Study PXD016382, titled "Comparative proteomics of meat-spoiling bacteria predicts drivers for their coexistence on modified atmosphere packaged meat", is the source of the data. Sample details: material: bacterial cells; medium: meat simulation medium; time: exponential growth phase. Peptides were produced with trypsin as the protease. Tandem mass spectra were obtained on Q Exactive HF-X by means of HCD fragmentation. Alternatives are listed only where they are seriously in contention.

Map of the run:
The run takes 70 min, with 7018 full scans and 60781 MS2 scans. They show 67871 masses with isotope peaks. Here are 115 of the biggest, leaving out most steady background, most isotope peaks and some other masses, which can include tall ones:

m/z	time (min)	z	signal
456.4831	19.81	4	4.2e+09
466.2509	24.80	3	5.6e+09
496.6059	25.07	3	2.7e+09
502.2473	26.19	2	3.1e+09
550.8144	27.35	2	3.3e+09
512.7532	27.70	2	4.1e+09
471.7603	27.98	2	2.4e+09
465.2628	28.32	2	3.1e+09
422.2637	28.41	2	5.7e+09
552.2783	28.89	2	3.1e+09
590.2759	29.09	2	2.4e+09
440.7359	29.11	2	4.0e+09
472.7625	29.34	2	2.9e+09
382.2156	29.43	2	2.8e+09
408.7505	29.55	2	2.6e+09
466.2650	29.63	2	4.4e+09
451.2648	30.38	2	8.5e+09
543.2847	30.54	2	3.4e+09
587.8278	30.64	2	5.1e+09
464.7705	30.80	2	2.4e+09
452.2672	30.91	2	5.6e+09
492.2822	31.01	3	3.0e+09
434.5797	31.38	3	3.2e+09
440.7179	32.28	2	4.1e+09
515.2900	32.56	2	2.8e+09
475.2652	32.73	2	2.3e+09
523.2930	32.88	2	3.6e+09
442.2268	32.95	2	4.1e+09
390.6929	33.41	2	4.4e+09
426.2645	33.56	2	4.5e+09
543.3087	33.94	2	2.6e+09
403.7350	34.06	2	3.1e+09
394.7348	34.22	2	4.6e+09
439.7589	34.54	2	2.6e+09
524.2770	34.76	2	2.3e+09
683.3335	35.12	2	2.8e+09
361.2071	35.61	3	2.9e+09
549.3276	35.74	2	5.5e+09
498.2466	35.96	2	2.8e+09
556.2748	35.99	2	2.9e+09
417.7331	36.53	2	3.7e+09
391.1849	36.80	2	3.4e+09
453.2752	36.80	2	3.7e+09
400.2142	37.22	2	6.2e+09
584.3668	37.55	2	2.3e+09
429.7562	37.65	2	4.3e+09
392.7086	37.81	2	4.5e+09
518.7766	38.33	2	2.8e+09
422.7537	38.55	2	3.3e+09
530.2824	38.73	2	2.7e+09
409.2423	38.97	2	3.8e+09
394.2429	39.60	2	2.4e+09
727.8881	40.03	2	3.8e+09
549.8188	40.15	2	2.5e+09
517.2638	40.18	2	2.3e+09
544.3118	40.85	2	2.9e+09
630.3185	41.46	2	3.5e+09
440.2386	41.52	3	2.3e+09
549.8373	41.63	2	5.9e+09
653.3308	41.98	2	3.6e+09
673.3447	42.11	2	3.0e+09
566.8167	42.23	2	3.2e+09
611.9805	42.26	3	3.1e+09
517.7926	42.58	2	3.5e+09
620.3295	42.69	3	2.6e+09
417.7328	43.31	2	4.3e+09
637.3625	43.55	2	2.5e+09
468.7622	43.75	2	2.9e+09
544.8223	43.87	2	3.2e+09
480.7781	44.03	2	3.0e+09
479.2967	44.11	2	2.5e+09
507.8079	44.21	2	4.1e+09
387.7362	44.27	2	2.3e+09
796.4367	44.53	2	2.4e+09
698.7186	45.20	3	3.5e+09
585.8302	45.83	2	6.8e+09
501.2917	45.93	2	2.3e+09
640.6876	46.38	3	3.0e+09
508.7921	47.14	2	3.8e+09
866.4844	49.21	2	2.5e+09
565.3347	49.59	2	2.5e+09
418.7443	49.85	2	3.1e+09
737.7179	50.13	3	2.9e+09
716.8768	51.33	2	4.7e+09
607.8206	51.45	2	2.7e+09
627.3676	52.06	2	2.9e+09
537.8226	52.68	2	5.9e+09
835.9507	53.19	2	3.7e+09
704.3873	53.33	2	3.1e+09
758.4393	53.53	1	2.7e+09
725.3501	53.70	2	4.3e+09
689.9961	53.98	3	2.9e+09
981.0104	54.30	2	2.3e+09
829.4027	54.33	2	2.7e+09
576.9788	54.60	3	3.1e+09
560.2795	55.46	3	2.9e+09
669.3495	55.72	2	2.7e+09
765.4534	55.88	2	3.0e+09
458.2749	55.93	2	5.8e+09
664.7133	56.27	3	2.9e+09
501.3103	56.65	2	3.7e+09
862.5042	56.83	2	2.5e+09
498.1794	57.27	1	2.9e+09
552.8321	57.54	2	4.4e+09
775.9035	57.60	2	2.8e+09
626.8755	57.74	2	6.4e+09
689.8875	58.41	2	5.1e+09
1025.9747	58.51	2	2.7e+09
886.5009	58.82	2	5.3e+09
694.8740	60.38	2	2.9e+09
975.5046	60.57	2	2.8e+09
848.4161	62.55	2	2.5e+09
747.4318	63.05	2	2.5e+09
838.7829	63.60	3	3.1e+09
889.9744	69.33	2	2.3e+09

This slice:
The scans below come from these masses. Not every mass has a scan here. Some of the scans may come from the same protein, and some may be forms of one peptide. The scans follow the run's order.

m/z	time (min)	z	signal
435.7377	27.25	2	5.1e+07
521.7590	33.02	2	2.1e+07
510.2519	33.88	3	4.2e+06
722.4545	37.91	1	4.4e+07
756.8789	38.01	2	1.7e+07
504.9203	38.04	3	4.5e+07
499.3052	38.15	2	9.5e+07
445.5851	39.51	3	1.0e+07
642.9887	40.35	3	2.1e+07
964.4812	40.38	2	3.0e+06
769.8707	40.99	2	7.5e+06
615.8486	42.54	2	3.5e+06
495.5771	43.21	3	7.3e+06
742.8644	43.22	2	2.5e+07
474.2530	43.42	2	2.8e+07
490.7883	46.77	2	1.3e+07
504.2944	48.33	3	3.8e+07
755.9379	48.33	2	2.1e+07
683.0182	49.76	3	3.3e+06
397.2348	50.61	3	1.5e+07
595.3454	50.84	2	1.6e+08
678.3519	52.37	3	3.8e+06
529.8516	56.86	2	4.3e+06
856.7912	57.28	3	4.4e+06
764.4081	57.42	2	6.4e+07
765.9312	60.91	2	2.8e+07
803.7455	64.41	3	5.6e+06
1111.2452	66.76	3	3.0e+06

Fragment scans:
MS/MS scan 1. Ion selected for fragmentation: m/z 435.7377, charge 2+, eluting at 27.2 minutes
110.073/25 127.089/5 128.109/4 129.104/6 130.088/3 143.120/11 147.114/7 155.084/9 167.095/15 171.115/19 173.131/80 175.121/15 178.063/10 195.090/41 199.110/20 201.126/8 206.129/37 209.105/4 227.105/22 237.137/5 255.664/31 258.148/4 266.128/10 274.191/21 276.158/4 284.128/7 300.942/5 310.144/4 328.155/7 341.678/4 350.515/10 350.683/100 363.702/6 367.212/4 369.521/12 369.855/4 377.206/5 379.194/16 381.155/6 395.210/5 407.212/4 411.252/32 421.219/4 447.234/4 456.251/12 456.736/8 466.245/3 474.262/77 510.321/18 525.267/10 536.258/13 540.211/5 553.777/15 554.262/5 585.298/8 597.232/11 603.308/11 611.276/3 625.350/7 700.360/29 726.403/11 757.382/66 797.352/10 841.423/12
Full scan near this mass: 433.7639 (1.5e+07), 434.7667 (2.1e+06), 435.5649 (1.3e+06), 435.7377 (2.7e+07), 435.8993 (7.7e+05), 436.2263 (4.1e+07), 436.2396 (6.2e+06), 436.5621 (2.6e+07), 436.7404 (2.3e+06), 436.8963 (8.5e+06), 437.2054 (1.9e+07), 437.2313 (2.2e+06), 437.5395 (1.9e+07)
ID: LGPEPTEK
Match probability: 0.99
Fragment matches: [(350.683, "y6++"), (474.262, "y4+"), (757.382, "y7+"), (700.360, "y6+"), (171.115, "b2+"), (379.194, "y7++"), (456.251, "y4-H2O+"), (143.120, "a2+"), (603.308, "y5+"), (585.298, "y5-H2O+"), (147.114, "y1+"), (328.155, "EPT internal"), (284.128, "GPE internal"), (129.104, "y1-H2O+"), (377.206, "y3+"), (276.158, "y2+"), (258.148, "y2-H2O+"), (310.144, "EPT-H2O internal"), (341.678, "y6-H2O++"), (130.088, "y1-NH3+")]
Probable second peptide in the scan: SIGHADTDVHVR, 3+, precursor 436.23. Ions: y1+ 175.121, b2+ 201.126, y2+ 274.191, b4+ 395.210, y3+ 411.252, b5+ 466.245, y4+ 510.321, y5+ 625.350, y6+ 726.403, b8+ 797.352, y7+ 841.423

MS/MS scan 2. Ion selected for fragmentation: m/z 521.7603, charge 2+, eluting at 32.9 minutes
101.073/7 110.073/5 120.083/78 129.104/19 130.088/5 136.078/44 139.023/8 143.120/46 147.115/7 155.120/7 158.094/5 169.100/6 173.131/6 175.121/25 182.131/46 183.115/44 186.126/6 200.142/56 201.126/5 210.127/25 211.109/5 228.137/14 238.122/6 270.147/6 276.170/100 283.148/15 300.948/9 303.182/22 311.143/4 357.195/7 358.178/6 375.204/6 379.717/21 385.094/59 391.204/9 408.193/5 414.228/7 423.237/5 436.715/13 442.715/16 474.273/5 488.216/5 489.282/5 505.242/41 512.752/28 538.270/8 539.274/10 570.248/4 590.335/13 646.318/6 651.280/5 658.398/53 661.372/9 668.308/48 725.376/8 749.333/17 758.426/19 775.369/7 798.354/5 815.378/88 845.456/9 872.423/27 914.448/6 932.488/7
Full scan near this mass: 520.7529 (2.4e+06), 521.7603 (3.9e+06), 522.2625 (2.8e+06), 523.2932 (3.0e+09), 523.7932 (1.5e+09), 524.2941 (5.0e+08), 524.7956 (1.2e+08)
ID: QVFYNDTR
Match probability: 0.99
Fragment matches: [(276.170, "y2+"), (815.378, "y6+"), (120.083, "immonium F"), (200.142, "a2+"), (668.308, "y5+"), (136.078, "immonium Y"), (505.242, "y4+"), (512.752, "p-H2O++"), (175.121, "y1+"), (210.127, "b2-H2O+"), (749.333, "b6-H2O+"), (283.148, "FY-CO internal"), (228.137, "b2+"), (538.270, "b4+"), (357.195, "b3-H2O+"), (101.073, "a1+"), (914.448, "y7+"), (375.204, "b3+"), (358.178, "b3-NH3+"), (211.109, "b2-NH3+"), (798.354, "y6-NH3+"), (651.280, "y5-NH3+"), (488.216, "y4-NH3+"), (158.094, "y1-NH3+"), (408.193, "y6++"), (311.143, "FY internal")]

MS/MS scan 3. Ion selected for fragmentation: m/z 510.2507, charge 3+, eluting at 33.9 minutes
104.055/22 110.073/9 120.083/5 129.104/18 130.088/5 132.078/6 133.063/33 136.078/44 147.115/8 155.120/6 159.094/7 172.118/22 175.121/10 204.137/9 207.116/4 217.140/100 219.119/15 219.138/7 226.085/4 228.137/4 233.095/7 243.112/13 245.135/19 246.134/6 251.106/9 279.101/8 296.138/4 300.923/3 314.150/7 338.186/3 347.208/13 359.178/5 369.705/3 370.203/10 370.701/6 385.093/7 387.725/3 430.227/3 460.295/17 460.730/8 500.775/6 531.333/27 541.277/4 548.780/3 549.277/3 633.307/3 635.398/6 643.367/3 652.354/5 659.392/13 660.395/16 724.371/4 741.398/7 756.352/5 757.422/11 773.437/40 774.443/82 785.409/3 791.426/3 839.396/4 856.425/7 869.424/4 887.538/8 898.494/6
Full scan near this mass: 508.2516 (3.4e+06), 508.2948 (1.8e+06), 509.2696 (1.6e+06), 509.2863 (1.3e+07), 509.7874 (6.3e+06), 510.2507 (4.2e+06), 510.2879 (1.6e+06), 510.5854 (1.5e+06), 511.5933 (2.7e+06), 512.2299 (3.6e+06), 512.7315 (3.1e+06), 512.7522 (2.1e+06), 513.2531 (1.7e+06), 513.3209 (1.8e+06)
ID: M[Oxidation]VWAEDQQHAIGK
Match probability: 0.90
Fragment matches: [(104.055, "immonium M"), (219.119, "a2+"), (110.073, "immonium H"), (204.137, "y2+"), (147.115, "y1+"), (159.094, "immonium W"), (130.088, "y1-NH3+"), (549.277, "y10++ 13C"), (548.780, "y10++"), (633.307, "y11-NH3++")]

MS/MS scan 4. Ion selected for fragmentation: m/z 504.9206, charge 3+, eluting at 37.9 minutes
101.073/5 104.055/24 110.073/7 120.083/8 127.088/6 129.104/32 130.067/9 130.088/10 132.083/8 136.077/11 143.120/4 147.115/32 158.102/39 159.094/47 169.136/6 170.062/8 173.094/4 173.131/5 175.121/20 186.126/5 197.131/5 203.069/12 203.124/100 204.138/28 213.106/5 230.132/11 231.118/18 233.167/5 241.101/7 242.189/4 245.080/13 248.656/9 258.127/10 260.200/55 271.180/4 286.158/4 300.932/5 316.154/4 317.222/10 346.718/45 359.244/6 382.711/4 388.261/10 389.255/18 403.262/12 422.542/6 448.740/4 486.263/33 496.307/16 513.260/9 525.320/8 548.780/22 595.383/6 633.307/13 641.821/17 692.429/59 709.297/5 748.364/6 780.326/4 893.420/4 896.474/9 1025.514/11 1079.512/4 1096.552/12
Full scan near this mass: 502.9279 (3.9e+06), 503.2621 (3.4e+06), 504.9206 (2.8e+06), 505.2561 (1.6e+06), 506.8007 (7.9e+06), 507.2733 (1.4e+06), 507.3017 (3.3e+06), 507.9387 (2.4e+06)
Relative to scan 3, the neutral mass is about 15.99 Da lighter. Recurring here: scan 3's y1+, y2+ and y10++.
ID: MVWAEDQQHAIGK
Match probability: 0.99
Fragment matches: [(203.124, "a2+"), (159.094, "immonium W"), (129.104, "y1-H2O+"), (147.115, "y1+"), (204.138, "y2+"), (104.055, "immonium M"), (548.780, "y10++"), (231.118, "b2+"), (641.821, "y11++"), (633.307, "y11-NH3++"), (1096.552, "y10+"), (1025.514, "y9+"), (130.088, "y1-NH3+"), (317.222, "y3+"), (388.261, "y4+"), (513.260, "y9++"), (896.474, "y8+"), (525.320, "y5+"), (110.073, "immonium H"), (186.126, "y2-H2O+"), (101.073, "immonium Q"), (213.106, "b2-H2O+"), (382.711, "y7-NH3++"), (448.740, "y8++")]

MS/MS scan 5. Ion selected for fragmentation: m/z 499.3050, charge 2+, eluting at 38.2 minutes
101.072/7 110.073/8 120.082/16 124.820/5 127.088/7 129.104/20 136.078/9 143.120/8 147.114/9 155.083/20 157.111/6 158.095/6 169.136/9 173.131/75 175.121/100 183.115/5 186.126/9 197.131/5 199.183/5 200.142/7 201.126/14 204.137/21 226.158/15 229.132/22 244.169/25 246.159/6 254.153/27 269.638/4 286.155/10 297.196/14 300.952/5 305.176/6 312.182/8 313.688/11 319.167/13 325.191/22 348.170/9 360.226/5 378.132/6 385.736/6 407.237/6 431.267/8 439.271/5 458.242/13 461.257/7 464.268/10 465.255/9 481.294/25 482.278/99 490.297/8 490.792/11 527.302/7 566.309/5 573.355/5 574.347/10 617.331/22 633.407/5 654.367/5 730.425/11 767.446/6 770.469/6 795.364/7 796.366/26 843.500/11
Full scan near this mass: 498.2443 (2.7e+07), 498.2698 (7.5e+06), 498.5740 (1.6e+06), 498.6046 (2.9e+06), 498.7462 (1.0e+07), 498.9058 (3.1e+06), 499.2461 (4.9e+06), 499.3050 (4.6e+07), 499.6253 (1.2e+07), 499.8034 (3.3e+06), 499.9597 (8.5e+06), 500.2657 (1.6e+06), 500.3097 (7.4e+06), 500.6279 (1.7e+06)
ID: QVHLLYPK
Match probability: 0.90
Fragment matches: [(244.169, "y2+"), (129.104, "y1-H2O+"), (226.158, "y2-H2O+"), (490.792, "p-NH3++"), (574.347, "b5-NH3+"), (147.114, "y1+"), (136.078, "immonium Y"), (348.170, "b3-NH3+"), (490.297, "p-H2O++"), (110.073, "immonium H"), (200.142, "a2+"), (101.072, "a1+"), (461.257, "b4-NH3+"), (770.469, "y6+"), (385.736, "y6++"), (407.237, "y3+"), (573.355, "b5-H2O+"), (633.407, "y5+")]

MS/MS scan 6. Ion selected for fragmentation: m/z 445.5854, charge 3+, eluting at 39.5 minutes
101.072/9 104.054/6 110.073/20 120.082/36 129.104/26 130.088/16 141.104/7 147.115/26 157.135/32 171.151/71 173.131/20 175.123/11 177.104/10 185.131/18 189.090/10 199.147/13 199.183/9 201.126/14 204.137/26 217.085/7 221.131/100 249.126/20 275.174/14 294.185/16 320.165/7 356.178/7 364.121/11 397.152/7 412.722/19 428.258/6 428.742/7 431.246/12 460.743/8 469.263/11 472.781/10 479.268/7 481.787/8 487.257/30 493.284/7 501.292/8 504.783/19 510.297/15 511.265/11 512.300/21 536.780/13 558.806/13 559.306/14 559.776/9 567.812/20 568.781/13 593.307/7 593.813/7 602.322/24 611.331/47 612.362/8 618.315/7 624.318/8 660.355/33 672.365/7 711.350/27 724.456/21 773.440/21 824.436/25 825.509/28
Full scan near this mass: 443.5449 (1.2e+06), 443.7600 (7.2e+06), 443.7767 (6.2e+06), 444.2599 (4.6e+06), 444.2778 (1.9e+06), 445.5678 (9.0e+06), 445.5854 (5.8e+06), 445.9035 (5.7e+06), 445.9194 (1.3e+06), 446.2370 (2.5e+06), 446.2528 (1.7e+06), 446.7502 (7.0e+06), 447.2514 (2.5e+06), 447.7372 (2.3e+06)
ID: LSN[Deamidated]GHTIVSHLR
Match probability: 0.99
Fragment matches: [(611.331, "y11++"), (825.509, "y7+"), (602.322, "y11-H2O++"), (724.456, "y6+"), (512.300, "y4+"), (173.131, "a2+"), (567.812, "y10++"), (110.073, "immonium H"), (510.297, "y9++"), (201.126, "b2+"), (559.306, "y10-H2O++ 13C"), (558.806, "y10-H2O++"), (175.123, "y1+"), (472.781, "y8-H2O++"), (501.292, "y9-H2O++"), (481.787, "y8++"), (397.152, "SN[Deamidated]GH internal")]

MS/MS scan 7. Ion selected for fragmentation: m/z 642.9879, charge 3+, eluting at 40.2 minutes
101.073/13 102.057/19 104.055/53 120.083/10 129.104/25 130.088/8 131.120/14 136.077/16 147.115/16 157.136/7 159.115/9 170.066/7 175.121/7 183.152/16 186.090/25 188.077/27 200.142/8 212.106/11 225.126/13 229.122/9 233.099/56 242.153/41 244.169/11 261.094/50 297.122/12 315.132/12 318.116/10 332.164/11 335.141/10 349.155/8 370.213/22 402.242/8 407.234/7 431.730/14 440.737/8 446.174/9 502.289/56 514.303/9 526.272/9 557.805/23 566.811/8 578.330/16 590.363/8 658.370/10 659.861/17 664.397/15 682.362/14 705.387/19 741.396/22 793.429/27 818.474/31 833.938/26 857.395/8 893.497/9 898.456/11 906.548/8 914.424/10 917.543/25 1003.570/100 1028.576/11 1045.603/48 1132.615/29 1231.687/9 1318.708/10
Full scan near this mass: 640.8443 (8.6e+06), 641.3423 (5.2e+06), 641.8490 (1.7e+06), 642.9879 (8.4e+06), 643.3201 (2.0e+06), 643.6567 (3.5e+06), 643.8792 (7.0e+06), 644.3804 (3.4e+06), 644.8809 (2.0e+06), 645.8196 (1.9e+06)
ID: MEGQYSVEPIETRPYK
Match probability: 0.99
Fragment matches: [(1003.570, "y8+"), (233.099, "a2+"), (502.289, "y8++"), (104.055, "immonium M"), (261.094, "b2+"), (1132.615, "y9+"), (793.429, "y6+"), (833.938, "y14++"), (129.104, "y1-H2O+"), (186.090, "GQ internal"), (557.805, "y9-H2O++"), (741.396, "y12++"), (102.057, "immonium E"), (659.861, "y11++"), (136.077, "immonium Y"), (147.115, "y1+"), (101.073, "immonium Q"), (315.132, "EGQ internal"), (297.122, "EGQ-H2O internal"), (898.456, "y15++"), (318.116, "b3+"), (1318.708, "y11+"), (446.174, "b4+"), (1231.687, "y10+"), (229.122, "VE internal"), (349.155, "GQY internal"), (566.811, "y9++"), (130.088, "y1-NH3+"), (407.234, "y3+")]
Probable second peptide in the scan: IQQVIDATVATK, 2+, precursor 643.88. Ions: b2+ 242.153, b3+ 370.213, y7+ 705.387, y8+ 818.474, y9+ 917.543, y10+ 1045.603

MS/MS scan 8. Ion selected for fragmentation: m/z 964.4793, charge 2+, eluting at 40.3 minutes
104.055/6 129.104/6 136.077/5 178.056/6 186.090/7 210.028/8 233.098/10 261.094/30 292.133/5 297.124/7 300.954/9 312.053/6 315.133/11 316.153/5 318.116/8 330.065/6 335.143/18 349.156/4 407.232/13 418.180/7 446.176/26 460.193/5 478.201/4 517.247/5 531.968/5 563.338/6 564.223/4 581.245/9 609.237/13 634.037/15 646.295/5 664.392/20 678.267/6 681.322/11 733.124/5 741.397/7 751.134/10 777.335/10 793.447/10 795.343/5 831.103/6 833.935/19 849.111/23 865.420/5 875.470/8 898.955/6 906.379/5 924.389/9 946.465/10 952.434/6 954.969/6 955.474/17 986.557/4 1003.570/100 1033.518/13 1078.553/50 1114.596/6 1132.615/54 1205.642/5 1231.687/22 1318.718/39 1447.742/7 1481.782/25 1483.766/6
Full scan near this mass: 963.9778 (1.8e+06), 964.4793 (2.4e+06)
ID: MEGQYSVEPIETRPYK via the M+1 peak
Match probability: 0.99
Fragment matches: [(1003.570, "y8+"), (1132.615, "y9+"), (1318.718, "y11+"), (261.094, "b2+"), (446.176, "b4+"), (1481.782, "y12+"), (1231.687, "y10+"), (664.392, "y5+"), (833.935, "y14++"), (955.474, "p-NH3++"), (407.232, "y3+"), (609.237, "b5+"), (315.133, "EGQ internal"), (777.335, "b7-H2O+"), (233.098, "a2+"), (924.389, "b8+"), (581.245, "a5+"), (318.116, "b3+"), (418.180, "a4+"), (741.397, "y12++"), (186.090, "GQ internal"), (297.124, "EGQ-H2O internal"), (678.267, "b6-H2O+"), (954.969, "p-H2O++"), (104.055, "immonium M"), (1114.596, "y9-H2O+"), (129.104, "y1-H2O+"), (563.338, "y4+"), (906.379, "b8-H2O+"), (316.153, "SVE internal"), (136.077, "immonium Y"), (795.343, "b7+"), (292.133, "QY internal"), (349.156, "GQY internal"), (478.201, "EGQY internal")]

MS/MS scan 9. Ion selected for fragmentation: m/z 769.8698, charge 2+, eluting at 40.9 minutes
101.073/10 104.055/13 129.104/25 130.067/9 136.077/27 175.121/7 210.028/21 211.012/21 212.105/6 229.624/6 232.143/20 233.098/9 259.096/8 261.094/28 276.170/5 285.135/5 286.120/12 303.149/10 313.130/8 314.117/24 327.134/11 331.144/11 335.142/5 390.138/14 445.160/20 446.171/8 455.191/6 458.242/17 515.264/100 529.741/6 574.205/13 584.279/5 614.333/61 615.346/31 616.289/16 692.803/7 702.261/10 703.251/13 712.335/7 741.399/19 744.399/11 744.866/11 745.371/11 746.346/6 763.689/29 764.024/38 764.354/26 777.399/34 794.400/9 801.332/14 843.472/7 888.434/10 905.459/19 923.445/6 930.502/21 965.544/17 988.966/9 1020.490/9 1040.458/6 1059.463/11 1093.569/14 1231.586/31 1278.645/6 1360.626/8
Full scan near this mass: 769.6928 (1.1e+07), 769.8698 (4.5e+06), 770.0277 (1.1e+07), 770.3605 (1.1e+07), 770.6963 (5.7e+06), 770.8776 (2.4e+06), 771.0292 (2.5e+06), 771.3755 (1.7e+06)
Against scan 7, the neutral mass is about 388.22 Da lighter. The peaks in common include that scan's b2+ and b4+. Shifted by that mass: scan 7's y8+ to 615.346 (y5+ here), y9+ to 744.399 (y6+ here), y10+ to 843.472 (y7+ here), y11+ to 930.502 (y8+ here).
ID: MEGQYSVEPIETR
Match probability: 0.99
Fragment matches: [(615.346, "y5+"), (261.094, "b2+"), (136.077, "immonium Y"), (930.502, "y8+"), (1093.569, "y9+"), (104.055, "immonium M"), (744.399, "y6+"), (101.073, "immonium Q"), (233.098, "a2+"), (446.171, "b4+"), (175.121, "y1+"), (843.472, "y7+"), (1278.645, "y11+"), (276.170, "y2+")]

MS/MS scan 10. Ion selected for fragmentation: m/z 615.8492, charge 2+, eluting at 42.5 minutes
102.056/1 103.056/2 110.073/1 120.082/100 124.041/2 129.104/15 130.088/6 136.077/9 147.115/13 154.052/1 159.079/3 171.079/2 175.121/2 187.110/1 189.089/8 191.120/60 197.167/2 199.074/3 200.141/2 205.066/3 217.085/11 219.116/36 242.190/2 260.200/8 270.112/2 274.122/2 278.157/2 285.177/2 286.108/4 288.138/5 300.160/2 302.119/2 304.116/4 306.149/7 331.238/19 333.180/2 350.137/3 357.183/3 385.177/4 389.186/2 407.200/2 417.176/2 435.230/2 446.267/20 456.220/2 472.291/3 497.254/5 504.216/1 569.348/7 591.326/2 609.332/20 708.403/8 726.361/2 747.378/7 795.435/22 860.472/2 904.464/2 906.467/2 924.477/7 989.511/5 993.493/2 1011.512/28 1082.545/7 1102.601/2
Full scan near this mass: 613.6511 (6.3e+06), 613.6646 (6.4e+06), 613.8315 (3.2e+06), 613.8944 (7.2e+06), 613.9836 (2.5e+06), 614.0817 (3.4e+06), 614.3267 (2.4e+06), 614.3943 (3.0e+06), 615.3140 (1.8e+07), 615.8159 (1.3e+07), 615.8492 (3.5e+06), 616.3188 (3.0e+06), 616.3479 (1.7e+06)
ID: KIELPTAAEMK
Match probability: 0.90
Fragment matches: [(129.104, "y1-H2O+"), (147.115, "y1+"), (747.378, "y7+"), (130.088, "y1-NH3+"), (989.511, "y9+"), (278.157, "y2+"), (1102.601, "y10+"), (389.186, "y3-H2O+"), (242.190, "b2+"), (860.472, "y8+"), (407.200, "y3+"), (102.056, "immonium E")]

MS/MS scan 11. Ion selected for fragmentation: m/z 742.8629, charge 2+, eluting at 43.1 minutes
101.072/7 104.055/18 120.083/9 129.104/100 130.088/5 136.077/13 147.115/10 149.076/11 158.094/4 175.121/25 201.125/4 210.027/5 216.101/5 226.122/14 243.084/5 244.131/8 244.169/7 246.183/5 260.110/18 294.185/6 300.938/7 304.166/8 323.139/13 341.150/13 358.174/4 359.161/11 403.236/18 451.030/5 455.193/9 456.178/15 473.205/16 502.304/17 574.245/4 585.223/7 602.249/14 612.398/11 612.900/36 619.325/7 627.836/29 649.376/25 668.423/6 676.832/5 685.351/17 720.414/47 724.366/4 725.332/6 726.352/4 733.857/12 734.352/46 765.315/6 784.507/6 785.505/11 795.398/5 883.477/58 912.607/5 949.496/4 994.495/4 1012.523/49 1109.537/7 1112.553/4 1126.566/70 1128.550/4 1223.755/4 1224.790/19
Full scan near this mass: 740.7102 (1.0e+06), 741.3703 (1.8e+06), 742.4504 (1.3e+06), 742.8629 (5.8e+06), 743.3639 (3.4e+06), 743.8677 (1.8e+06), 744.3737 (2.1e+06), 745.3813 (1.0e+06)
ID: DDKNEYAFVVER
Match probability: 0.99
Fragment matches: [(1126.566, "y9+"), (883.477, "y7+"), (1012.523, "y8+"), (720.414, "y6+"), (734.352, "p-NH3++"), (627.836, "y10++"), (175.121, "y1+"), (649.376, "y5+"), (403.236, "y3+"), (685.351, "y11++"), (502.304, "y4+"), (473.205, "b4+"), (456.178, "b4-NH3+"), (602.249, "b5+"), (341.150, "b3-H2O+"), (136.077, "immonium Y"), (733.857, "p-H2O++"), (359.161, "b3+"), (120.083, "immonium F"), (455.193, "b4-H2O+"), (304.166, "y2+"), (244.131, "DK internal"), (585.223, "b5-NH3+"), (619.325, "y10-NH3++"), (1109.537, "y9-NH3+"), (765.315, "b6+"), (676.832, "y11-NH3++"), (358.174, "DKN internal"), (158.094, "y1-NH3+")]

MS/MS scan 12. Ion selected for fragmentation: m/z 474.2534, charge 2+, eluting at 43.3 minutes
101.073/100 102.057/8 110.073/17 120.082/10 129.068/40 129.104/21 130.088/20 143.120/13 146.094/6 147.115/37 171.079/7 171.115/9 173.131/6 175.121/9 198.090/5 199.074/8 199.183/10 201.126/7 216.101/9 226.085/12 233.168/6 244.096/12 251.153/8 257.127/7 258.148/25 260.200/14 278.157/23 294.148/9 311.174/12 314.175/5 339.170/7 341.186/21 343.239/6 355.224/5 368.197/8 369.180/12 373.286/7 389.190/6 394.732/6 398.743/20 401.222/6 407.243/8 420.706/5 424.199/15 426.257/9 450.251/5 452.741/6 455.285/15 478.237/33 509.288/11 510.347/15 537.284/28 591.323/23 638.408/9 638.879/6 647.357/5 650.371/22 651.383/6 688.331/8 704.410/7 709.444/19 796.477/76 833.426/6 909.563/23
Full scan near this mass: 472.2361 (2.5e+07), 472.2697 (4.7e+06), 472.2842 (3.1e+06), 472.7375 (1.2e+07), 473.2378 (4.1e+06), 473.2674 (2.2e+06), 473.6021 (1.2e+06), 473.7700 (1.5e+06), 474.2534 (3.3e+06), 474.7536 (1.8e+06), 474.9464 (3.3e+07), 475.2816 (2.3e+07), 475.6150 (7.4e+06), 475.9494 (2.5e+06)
ID: ENIIAEMK
Match probability: 0.90
Fragment matches: [(147.115, "y1+"), (478.237, "y4+"), (591.323, "y5+"), (278.157, "y2+"), (129.104, "y1-H2O+"), (130.088, "y1-NH3+"), (244.096, "b2+"), (226.085, "b2-H2O+"), (216.101, "a2+"), (102.057, "a1+"), (339.170, "b3-H2O+"), (704.410, "y6+"), (389.190, "y3-H2O+"), (314.175, "IAE internal")]
Probable second peptide in the scan: GAQSGLISAQHILK, 3+, precursor 474.95. Ions: b2+ 129.068, b3+ 257.127, y2+ 260.200, y3+ 373.286, y4+ 510.347, y5+ 638.408, y6+ 709.444, y7+ 796.477, y8+ 909.563

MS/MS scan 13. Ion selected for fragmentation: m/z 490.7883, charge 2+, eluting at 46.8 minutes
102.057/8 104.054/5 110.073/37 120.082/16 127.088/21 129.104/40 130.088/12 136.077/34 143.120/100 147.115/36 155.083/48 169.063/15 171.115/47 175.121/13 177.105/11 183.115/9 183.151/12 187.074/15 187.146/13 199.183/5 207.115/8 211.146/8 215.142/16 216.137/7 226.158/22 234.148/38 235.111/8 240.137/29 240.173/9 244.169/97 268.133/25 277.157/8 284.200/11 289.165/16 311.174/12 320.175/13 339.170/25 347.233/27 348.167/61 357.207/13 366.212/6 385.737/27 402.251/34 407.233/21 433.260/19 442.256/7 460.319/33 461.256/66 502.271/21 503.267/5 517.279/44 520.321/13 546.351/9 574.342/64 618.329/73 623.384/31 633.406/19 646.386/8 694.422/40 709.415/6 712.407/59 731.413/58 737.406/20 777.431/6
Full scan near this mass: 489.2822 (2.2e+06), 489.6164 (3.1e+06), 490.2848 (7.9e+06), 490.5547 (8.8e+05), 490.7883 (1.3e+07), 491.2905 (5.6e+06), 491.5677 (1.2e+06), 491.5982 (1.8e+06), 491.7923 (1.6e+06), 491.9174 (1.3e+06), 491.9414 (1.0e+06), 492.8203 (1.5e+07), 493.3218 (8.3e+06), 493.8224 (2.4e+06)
Against scan 5, this peptide measures about 17.03 Da lighter. The peaks in common include scan 5's y1+, y2+, y3+, y5+ and y6++.
ID: [Gln->pyro-Glu]-QVHLLYPK
Match probability: 0.99
Fragment matches: [(244.169, "y2+"), (461.256, "b4+"), (574.342, "b5+"), (348.167, "b3+"), (129.104, "y1-H2O+"), (110.073, "immonium H"), (147.115, "y1+"), (136.077, "immonium Y"), (385.737, "y6++"), (226.158, "y2-H2O+"), (407.233, "y3+"), (737.406, "b6+"), (433.260, "a4+"), (633.406, "y5+"), (320.175, "a3+"), (520.321, "y4+"), (130.088, "y1-NH3+"), (546.351, "a5+"), (183.115, "a2+"), (709.415, "a6+")]
Probable second peptide in the scan: EGVAYLLSK, 2+, precursor 490.28. Ions: b2+ 187.074, y2+ 234.148, y3+ 347.233, y4+ 460.319, y5+ 623.384, y6+ 694.422

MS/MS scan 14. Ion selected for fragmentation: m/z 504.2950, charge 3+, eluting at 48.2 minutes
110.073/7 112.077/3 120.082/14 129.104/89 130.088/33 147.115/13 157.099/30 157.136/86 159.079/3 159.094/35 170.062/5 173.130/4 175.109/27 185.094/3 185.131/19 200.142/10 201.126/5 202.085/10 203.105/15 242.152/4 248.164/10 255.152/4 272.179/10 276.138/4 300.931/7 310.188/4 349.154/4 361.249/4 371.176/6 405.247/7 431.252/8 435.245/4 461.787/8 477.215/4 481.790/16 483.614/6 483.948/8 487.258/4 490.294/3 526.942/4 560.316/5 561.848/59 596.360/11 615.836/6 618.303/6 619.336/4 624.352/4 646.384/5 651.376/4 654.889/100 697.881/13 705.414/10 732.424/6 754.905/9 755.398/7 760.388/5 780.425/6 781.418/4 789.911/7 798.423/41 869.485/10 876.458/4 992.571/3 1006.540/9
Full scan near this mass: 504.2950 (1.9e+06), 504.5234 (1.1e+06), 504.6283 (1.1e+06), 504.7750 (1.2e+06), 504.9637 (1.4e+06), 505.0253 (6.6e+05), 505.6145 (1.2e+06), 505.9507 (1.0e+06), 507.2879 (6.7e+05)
ID: TTWLSIGRPLPNR
Match probability: 0.95
Fragment matches: [(654.889, "y11++"), (561.848, "y10++"), (159.094, "immonium W"), (175.109, "a2+"), (203.105, "b2+"), (596.360, "y5+"), (705.414, "y12++"), (461.787, "y8++"), (405.247, "y7++"), (371.176, "b3-H2O+"), (992.571, "y9-NH3+"), (185.094, "b2-H2O+")]

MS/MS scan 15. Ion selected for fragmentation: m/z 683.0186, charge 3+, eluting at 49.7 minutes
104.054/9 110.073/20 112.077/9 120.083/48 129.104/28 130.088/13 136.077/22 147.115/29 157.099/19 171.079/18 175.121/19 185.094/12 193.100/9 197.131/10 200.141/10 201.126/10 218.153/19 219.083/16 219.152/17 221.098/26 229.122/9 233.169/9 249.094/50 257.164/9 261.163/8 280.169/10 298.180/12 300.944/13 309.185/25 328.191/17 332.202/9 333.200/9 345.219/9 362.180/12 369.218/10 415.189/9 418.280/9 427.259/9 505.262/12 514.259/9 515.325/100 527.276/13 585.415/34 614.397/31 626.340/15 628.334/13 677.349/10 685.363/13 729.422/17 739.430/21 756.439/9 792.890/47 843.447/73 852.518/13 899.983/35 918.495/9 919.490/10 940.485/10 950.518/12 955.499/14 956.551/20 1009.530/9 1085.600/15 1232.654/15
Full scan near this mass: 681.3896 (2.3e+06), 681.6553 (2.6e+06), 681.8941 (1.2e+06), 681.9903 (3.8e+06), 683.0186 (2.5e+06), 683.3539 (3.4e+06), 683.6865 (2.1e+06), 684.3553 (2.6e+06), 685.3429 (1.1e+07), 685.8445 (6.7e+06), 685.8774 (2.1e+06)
ID: M[Oxidation]TLTNTHFEINDVPSLAK
Match probability: 0.99
Fragment matches: [(515.325, "y5+"), (843.447, "y15++"), (249.094, "b2+"), (120.083, "immonium F"), (899.983, "y16++"), (614.397, "y6+"), (147.115, "y1+"), (129.104, "y1-H2O+"), (221.098, "a2+"), (956.551, "y9+"), (110.073, "immonium H"), (218.153, "y2+"), (729.422, "y7+"), (1232.654, "y11+"), (1085.600, "y10+"), (130.088, "y1-NH3+"), (685.363, "y12++"), (185.094, "b2-CH4SO+"), (298.180, "b3-CH4SO+"), (950.518, "y17++"), (362.180, "b3+"), (197.131, "VP internal"), (677.349, "p-NH3+++"), (200.141, "y2-H2O+"), (201.126, "y2-NH3+"), (369.218, "PSLA internal"), (104.054, "immonium M")]

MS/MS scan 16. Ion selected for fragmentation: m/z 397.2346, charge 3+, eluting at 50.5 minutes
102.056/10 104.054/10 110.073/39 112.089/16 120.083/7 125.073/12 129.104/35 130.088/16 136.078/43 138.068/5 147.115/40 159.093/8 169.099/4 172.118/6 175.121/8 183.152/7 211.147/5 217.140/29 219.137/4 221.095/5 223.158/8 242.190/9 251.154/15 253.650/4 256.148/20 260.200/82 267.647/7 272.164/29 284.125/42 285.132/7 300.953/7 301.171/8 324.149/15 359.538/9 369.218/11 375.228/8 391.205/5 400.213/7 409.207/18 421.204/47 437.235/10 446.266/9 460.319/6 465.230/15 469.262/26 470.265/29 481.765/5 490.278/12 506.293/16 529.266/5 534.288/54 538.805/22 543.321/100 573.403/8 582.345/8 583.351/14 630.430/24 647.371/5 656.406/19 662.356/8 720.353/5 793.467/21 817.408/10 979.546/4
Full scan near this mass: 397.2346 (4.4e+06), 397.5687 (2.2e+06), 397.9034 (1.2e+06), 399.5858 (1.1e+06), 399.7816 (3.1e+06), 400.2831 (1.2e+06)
ID: LPWHIPADLK
Match probability: 0.99
Fragment matches: [(543.321, "y5+"), (260.200, "y2+"), (534.288, "b4+"), (421.204, "PWH internal"), (147.115, "y1+"), (110.073, "immonium H"), (129.104, "y1-H2O+"), (272.164, "y5++"), (538.805, "y9++"), (793.467, "y7+"), (656.406, "y6+"), (506.293, "a4+"), (130.088, "y1-NH3+"), (324.149, "WH internal"), (251.154, "HI internal"), (490.278, "y8++"), (437.235, "WHI internal"), (242.190, "y2-H2O+"), (446.266, "y4+"), (359.538, "y9+++"), (375.228, "y3+"), (159.093, "immonium W"), (223.158, "HI-CO internal"), (183.152, "a2+"), (267.647, "b4++"), (647.371, "b5+"), (481.765, "y8-NH3++"), (211.147, "b2+"), (979.546, "y8+"), (169.099, "PA internal")]

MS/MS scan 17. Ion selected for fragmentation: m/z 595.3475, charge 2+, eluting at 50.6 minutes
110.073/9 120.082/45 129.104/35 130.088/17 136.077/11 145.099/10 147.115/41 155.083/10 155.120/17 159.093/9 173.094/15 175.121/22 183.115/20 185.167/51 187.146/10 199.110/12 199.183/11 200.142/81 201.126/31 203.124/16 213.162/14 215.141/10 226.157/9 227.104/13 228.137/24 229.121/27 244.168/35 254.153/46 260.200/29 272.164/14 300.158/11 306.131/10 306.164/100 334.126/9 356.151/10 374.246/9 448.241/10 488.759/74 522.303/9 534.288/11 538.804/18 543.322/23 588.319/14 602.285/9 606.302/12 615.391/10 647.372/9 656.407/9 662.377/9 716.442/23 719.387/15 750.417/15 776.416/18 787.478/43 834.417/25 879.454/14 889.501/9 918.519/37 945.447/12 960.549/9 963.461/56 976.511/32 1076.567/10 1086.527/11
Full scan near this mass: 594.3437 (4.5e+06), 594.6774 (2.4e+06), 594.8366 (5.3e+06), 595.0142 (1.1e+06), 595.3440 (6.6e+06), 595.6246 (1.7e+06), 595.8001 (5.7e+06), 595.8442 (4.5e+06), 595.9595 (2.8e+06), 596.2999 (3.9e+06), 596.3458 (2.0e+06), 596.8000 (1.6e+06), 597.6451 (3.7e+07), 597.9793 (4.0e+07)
ID: ATVMATLQNLK
Match probability: 0.90
Fragment matches: [(254.153, "b3-H2O+"), (787.478, "y7+"), (147.115, "y1+"), (918.519, "y8+"), (244.168, "a3+"), (129.104, "y1-H2O+"), (260.200, "y2+"), (716.442, "y6+"), (130.088, "y1-NH3+"), (173.094, "b2+"), (272.164, "b3+"), (615.391, "y5+"), (155.083, "b2-H2O+"), (145.099, "a2+"), (374.246, "y3+")]
Probable second peptide in the scan: LPWHIPADLK, 2+, precursor 595.34. Ions: b4+ 534.288, y5+ 543.322, b5+ 647.372, y6+ 656.407

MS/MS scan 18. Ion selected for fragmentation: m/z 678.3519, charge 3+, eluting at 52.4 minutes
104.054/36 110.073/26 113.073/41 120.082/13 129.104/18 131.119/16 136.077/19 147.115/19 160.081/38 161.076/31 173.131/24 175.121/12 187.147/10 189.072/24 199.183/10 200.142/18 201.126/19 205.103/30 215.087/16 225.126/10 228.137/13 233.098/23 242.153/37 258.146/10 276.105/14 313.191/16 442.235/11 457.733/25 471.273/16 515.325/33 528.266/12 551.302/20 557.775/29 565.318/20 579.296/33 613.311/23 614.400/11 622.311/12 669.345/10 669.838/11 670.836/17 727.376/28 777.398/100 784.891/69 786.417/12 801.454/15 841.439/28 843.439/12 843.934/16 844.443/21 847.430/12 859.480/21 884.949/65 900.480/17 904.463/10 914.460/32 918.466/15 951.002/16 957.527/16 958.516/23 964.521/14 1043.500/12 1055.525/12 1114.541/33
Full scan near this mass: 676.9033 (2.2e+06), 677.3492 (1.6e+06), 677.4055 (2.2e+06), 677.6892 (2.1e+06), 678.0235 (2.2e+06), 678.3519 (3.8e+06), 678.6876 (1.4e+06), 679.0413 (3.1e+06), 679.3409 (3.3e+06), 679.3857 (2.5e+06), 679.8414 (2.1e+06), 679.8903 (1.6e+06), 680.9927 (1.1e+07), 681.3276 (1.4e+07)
ID: MTLTNTHFEIN[Deamidated]DVPSLAK via the M+1 peak
Match probability: 0.25
Also possible: none of these (prob. 0.75)
Fragment matches: [(784.891, "y14-NH3++"), (104.054, "immonium M"), (515.325, "y5+"), (205.103, "a2+"), (727.376, "y13-H2O++"), (110.073, "immonium H"), (233.098, "b2+"), (844.443, "y8+"), (201.126, "y2-NH3+"), (147.115, "y1+"), (200.142, "y2-H2O+"), (129.104, "y1-H2O+"), (900.480, "y16++"), (951.002, "y17++"), (215.087, "b2-H2O+"), (957.527, "y9+"), (843.934, "y15++"), (120.082, "immonium F"), (614.400, "y6+")]

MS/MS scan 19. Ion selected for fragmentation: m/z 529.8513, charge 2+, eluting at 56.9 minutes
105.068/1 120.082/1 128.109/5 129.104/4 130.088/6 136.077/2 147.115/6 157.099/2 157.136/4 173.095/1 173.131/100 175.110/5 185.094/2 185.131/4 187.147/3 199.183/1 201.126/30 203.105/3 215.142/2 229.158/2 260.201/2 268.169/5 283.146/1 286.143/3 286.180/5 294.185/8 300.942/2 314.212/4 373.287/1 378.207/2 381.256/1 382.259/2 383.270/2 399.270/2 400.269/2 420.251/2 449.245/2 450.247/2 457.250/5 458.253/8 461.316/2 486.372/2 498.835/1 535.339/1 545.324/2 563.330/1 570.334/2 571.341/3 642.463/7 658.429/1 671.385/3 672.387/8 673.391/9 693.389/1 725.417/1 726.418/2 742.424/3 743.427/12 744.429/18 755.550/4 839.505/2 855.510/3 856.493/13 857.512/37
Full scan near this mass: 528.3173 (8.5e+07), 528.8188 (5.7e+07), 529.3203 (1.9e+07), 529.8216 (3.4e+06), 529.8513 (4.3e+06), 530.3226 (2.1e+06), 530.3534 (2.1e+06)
ID: TTTLGVLLLK
Match probability: 0.90
Fragment matches: [(642.463, "y6+"), (147.115, "y1+"), (130.088, "y1-NH3+"), (175.110, "a2+"), (129.104, "y1-H2O+"), (755.550, "y7+"), (203.105, "b2+"), (286.143, "b3-H2O+"), (185.094, "b2-H2O+"), (486.372, "y4+"), (260.201, "y2+"), (373.287, "y3+")]
Probable second peptide in the scan: SILATLYFK, 2+, precursor 528.32. Ions: b2+ 201.126, y2+ 294.185, b3+ 314.212, y3+ 457.250, y4+ 570.334, y5+ 671.385, y6+ 742.424, y7+ 855.510

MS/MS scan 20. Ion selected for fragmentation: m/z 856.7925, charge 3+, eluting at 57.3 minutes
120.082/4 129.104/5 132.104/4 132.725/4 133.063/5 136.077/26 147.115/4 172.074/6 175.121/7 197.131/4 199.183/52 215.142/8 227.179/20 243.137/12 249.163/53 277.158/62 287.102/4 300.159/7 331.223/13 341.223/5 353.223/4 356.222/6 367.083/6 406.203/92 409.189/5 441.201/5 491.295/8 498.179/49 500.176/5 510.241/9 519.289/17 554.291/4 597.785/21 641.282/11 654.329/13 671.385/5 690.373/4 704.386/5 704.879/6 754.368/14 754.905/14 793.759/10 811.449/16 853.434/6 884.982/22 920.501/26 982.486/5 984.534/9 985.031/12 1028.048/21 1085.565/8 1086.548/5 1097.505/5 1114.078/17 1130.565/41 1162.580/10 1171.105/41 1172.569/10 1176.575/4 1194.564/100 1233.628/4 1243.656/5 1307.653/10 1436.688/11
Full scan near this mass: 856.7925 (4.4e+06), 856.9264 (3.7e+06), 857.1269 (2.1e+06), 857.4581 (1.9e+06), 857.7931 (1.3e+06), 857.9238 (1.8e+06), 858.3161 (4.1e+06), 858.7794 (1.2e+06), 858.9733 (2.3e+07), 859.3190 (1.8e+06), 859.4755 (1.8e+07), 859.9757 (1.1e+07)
ID: LINGDSQAFITGVTNASFTAIDRR via the M+1 peak
Match probability: 0.90
Fragment matches: [(199.183, "a2+"), (1171.105, "y22++"), (920.501, "y17++"), (884.982, "y16++"), (1028.048, "y19++"), (227.179, "b2+"), (1114.078, "y21++"), (811.449, "y15++"), (754.905, "y14++"), (331.223, "y2+"), (985.031, "y18++ 13C"), (1162.580, "y22-NH3++"), (984.534, "y18++"), (1085.565, "y20++"), (300.159, "AID internal"), (175.121, "y1+"), (341.223, "b3+"), (704.386, "y13++"), (287.102, "NGD internal"), (120.082, "immonium F")]

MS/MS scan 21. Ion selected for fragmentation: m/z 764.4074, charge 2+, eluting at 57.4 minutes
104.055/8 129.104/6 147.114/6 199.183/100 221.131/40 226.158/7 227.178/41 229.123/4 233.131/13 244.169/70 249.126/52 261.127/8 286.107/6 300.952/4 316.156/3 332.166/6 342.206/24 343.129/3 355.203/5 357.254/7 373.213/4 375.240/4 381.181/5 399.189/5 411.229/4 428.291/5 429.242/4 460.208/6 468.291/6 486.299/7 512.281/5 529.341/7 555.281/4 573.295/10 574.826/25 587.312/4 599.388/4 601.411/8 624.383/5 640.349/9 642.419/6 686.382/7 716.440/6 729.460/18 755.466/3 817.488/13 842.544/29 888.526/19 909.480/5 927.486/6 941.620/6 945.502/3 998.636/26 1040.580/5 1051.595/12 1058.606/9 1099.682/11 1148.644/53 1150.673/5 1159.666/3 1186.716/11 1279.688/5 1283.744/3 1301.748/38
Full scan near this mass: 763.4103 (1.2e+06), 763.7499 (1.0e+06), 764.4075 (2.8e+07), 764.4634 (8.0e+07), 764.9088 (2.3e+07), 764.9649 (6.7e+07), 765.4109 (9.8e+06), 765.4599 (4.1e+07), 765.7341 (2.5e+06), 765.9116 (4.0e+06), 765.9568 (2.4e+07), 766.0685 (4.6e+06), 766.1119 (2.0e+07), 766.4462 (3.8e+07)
ID: TFMPYATDLIVTR
Match probability: 0.99
Fragment matches: [(1148.644, "y10+"), (249.126, "b2+"), (221.131, "a2+"), (574.826, "y10++"), (888.526, "y8+"), (817.488, "y7+"), (1051.595, "y9+"), (640.349, "y11++"), (601.411, "y5+"), (104.055, "immonium M"), (332.166, "PYA internal"), (716.440, "y6+"), (1279.688, "y11+"), (375.240, "y3+")]
Probable second peptide in the scan: IIDSTGVLSLTAIPK, 2+, precursor 764.46. Ions: y1+ 147.114, b2+ 227.178, y2+ 244.169, b3+ 342.206, y3+ 357.254, y4+ 428.291, b4+ 429.242, y5+ 529.341, b6+ 587.312, b7+ 686.382, y7+ 729.460, y8+ 842.544, y9+ 941.620, y10+ 998.636, y11+ 1099.682, y12+ 1186.716, y13+ 1301.748

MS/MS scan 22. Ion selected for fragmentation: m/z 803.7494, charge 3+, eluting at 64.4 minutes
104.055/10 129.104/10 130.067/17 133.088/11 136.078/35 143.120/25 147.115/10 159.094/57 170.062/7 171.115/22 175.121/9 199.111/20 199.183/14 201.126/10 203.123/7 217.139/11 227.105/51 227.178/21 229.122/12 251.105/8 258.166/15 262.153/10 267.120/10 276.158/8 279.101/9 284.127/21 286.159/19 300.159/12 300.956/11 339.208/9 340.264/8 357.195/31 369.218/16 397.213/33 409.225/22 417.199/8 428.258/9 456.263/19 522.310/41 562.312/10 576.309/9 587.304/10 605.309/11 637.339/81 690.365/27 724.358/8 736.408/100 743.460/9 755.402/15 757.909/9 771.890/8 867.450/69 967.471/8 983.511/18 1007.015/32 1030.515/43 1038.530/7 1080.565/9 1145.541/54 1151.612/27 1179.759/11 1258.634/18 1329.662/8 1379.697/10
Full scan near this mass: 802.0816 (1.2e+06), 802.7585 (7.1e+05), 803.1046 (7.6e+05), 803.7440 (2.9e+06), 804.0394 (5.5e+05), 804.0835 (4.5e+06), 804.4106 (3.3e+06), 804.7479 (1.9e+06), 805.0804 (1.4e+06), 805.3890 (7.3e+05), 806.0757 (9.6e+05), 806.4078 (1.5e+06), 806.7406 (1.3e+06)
ID: LGPEPTEKDLALDYMVDIFSR
Match probability: 0.99
Fragment matches: [(736.408, "y6+"), (637.339, "y5+"), (867.450, "y7+"), (1145.541, "y9+"), (227.105, "PE internal"), (1030.515, "y8+"), (522.310, "y4+"), (136.078, "immonium Y"), (397.213, "b4+"), (1007.015, "y17++"), (1151.612, "b11+"), (690.365, "b13++"), (143.120, "a2+"), (171.115, "b2+"), (409.225, "y3+"), (284.127, "GPE internal"), (199.111, "PT internal"), (1258.634, "y10+"), (369.218, "a4+"), (229.122, "DL internal"), (300.159, "DLA internal"), (201.126, "DL-CO internal"), (262.153, "y2+"), (104.055, "immonium M"), (1080.565, "b10+"), (576.309, "b11++"), (428.258, "KDLA internal"), (279.101, "DY internal"), (175.121, "y1+"), (771.890, "b14++"), (1329.662, "y11+"), (967.471, "b9+"), (251.105, "DY-CO internal"), (724.358, "b7+")]

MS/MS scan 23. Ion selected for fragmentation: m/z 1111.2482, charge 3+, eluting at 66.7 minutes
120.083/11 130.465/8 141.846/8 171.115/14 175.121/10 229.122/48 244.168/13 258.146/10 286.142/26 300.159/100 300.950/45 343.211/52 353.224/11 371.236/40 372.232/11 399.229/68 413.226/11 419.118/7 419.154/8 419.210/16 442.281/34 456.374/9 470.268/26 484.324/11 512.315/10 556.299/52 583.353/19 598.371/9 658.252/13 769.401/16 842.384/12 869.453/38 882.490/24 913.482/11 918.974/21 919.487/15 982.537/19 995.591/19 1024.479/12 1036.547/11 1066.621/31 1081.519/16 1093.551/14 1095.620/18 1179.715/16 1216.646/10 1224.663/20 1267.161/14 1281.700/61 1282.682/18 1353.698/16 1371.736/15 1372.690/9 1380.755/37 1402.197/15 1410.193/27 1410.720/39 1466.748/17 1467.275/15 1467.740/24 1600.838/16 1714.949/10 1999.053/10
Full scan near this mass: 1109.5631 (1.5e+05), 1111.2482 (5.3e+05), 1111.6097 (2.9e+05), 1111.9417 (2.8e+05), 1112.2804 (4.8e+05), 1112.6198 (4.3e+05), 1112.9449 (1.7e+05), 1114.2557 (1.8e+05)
ID: IDAVINGDTFVDEIDLTQFELISQQLHEK via the M+1 peak
Match probability: 0.90
Fragment matches: [(300.159, "b3+"), (399.229, "b4+"), (229.122, "b2+"), (869.453, "y7+"), (1410.193, "y24++"), (286.142, "DAV internal"), (1224.663, "y10+"), (982.537, "y8+"), (1095.620, "y9+"), (1466.748, "y25++"), (1600.838, "y13+"), (1353.698, "y11-H2O+"), (1371.736, "y11+"), (1093.551, "y18++"), (1267.161, "y21++"), (120.083, "immonium F"), (512.315, "b5+"), (1216.646, "y20++"), (258.146, "y2-H2O+")]

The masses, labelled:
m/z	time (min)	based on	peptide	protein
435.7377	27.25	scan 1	LGPEPTEK	mutM
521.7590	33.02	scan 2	QVFYNDTR	mutM
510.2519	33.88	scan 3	M[Oxidation]VWAEDQQHAIGK	Dihydrofolate reductase (A0AB35G159)
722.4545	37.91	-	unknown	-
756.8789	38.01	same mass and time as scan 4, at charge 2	MVWAEDQQHAIGK	Dihydrofolate reductase (A0AB35G159)
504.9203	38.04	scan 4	MVWAEDQQHAIGK	Dihydrofolate reductase (A0AB35G159)
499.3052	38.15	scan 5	QVHLLYPK	mutM
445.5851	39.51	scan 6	LSN[Deamidated]GHTIVSHLR	mutM
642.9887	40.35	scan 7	MEGQYSVEPIETRPYK	mutM
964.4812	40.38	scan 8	MEGQYSVEPIETRPYK via the M+1 peak	mutM
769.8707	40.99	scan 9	MEGQYSVEPIETR	mutM
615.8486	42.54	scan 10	KIELPTAAEMK	TrkH family potassium uptake protein (A0AB35FWM0)
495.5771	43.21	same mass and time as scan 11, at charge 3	DDKNEYAFVVER	Dihydrofolate reductase (A0AB35G159)
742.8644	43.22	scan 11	DDKNEYAFVVER	Dihydrofolate reductase (A0AB35G159)
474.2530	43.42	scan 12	ENIIAEMK	mutM
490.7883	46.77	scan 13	[Gln->pyro-Glu]-QVHLLYPK	mutM
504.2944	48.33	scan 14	TTWLSIGRPLPNR	Dihydrofolate reductase (A0AB35G159)
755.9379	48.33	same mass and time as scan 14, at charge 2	TTWLSIGRPLPNR	Dihydrofolate reductase (A0AB35G159)
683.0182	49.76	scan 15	M[Oxidation]TLTNTHFEINDVPSLAK	mutM
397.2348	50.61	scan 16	LPWHIPADLK	Dihydrofolate reductase (A0AB35G159)
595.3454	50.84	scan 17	ATVMATLQNLK	-
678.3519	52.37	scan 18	MTLTNTHFEIN[Deamidated]DVPSLAK via the M+1 peak (only a guess)	mutM, if the peptide is right
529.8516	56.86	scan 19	TTTLGVLLLK	TrkH family potassium uptake protein (A0AB35FWM0)
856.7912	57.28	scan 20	LINGDSQAFITGVTNASFTAIDRR via the M+1 peak	mutM
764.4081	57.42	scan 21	TFMPYATDLIVTR	Dihydrofolate reductase (A0AB35G159)
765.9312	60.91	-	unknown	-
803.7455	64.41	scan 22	LGPEPTEKDLALDYMVDIFSR	a variant or close relative of mutM
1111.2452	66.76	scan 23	IDAVINGDTFVDEIDLTQFELISQQLHEK via the M+1 peak	Dihydrofolate reductase (A0AB35G159)

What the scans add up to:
- Scans 1, 2, 5, 6, 7, 8, 9, 12, 13, 15, 20 and 22: 10 peptides of Formamidopyrimidine-DNA glycosylase (mutM, A0AB35FYA2) or of its close relatives. Scan 18 may belong here too.
- Scans 3, 4, 11, 14, 16, 21 and 23: 6 peptides of Dihydrofolate reductase (KII88_07725, A0AB35G159). These scans cover residues 6-18, 22-31, 47-59 and 108-161 of its 166 residues.
- Scans 10 and 19: 2 peptides of TrkH family potassium uptake protein (KII88_00275, A0AB35FWM0). These scans cover residues 4-14 and 332-341 of its 467 residues.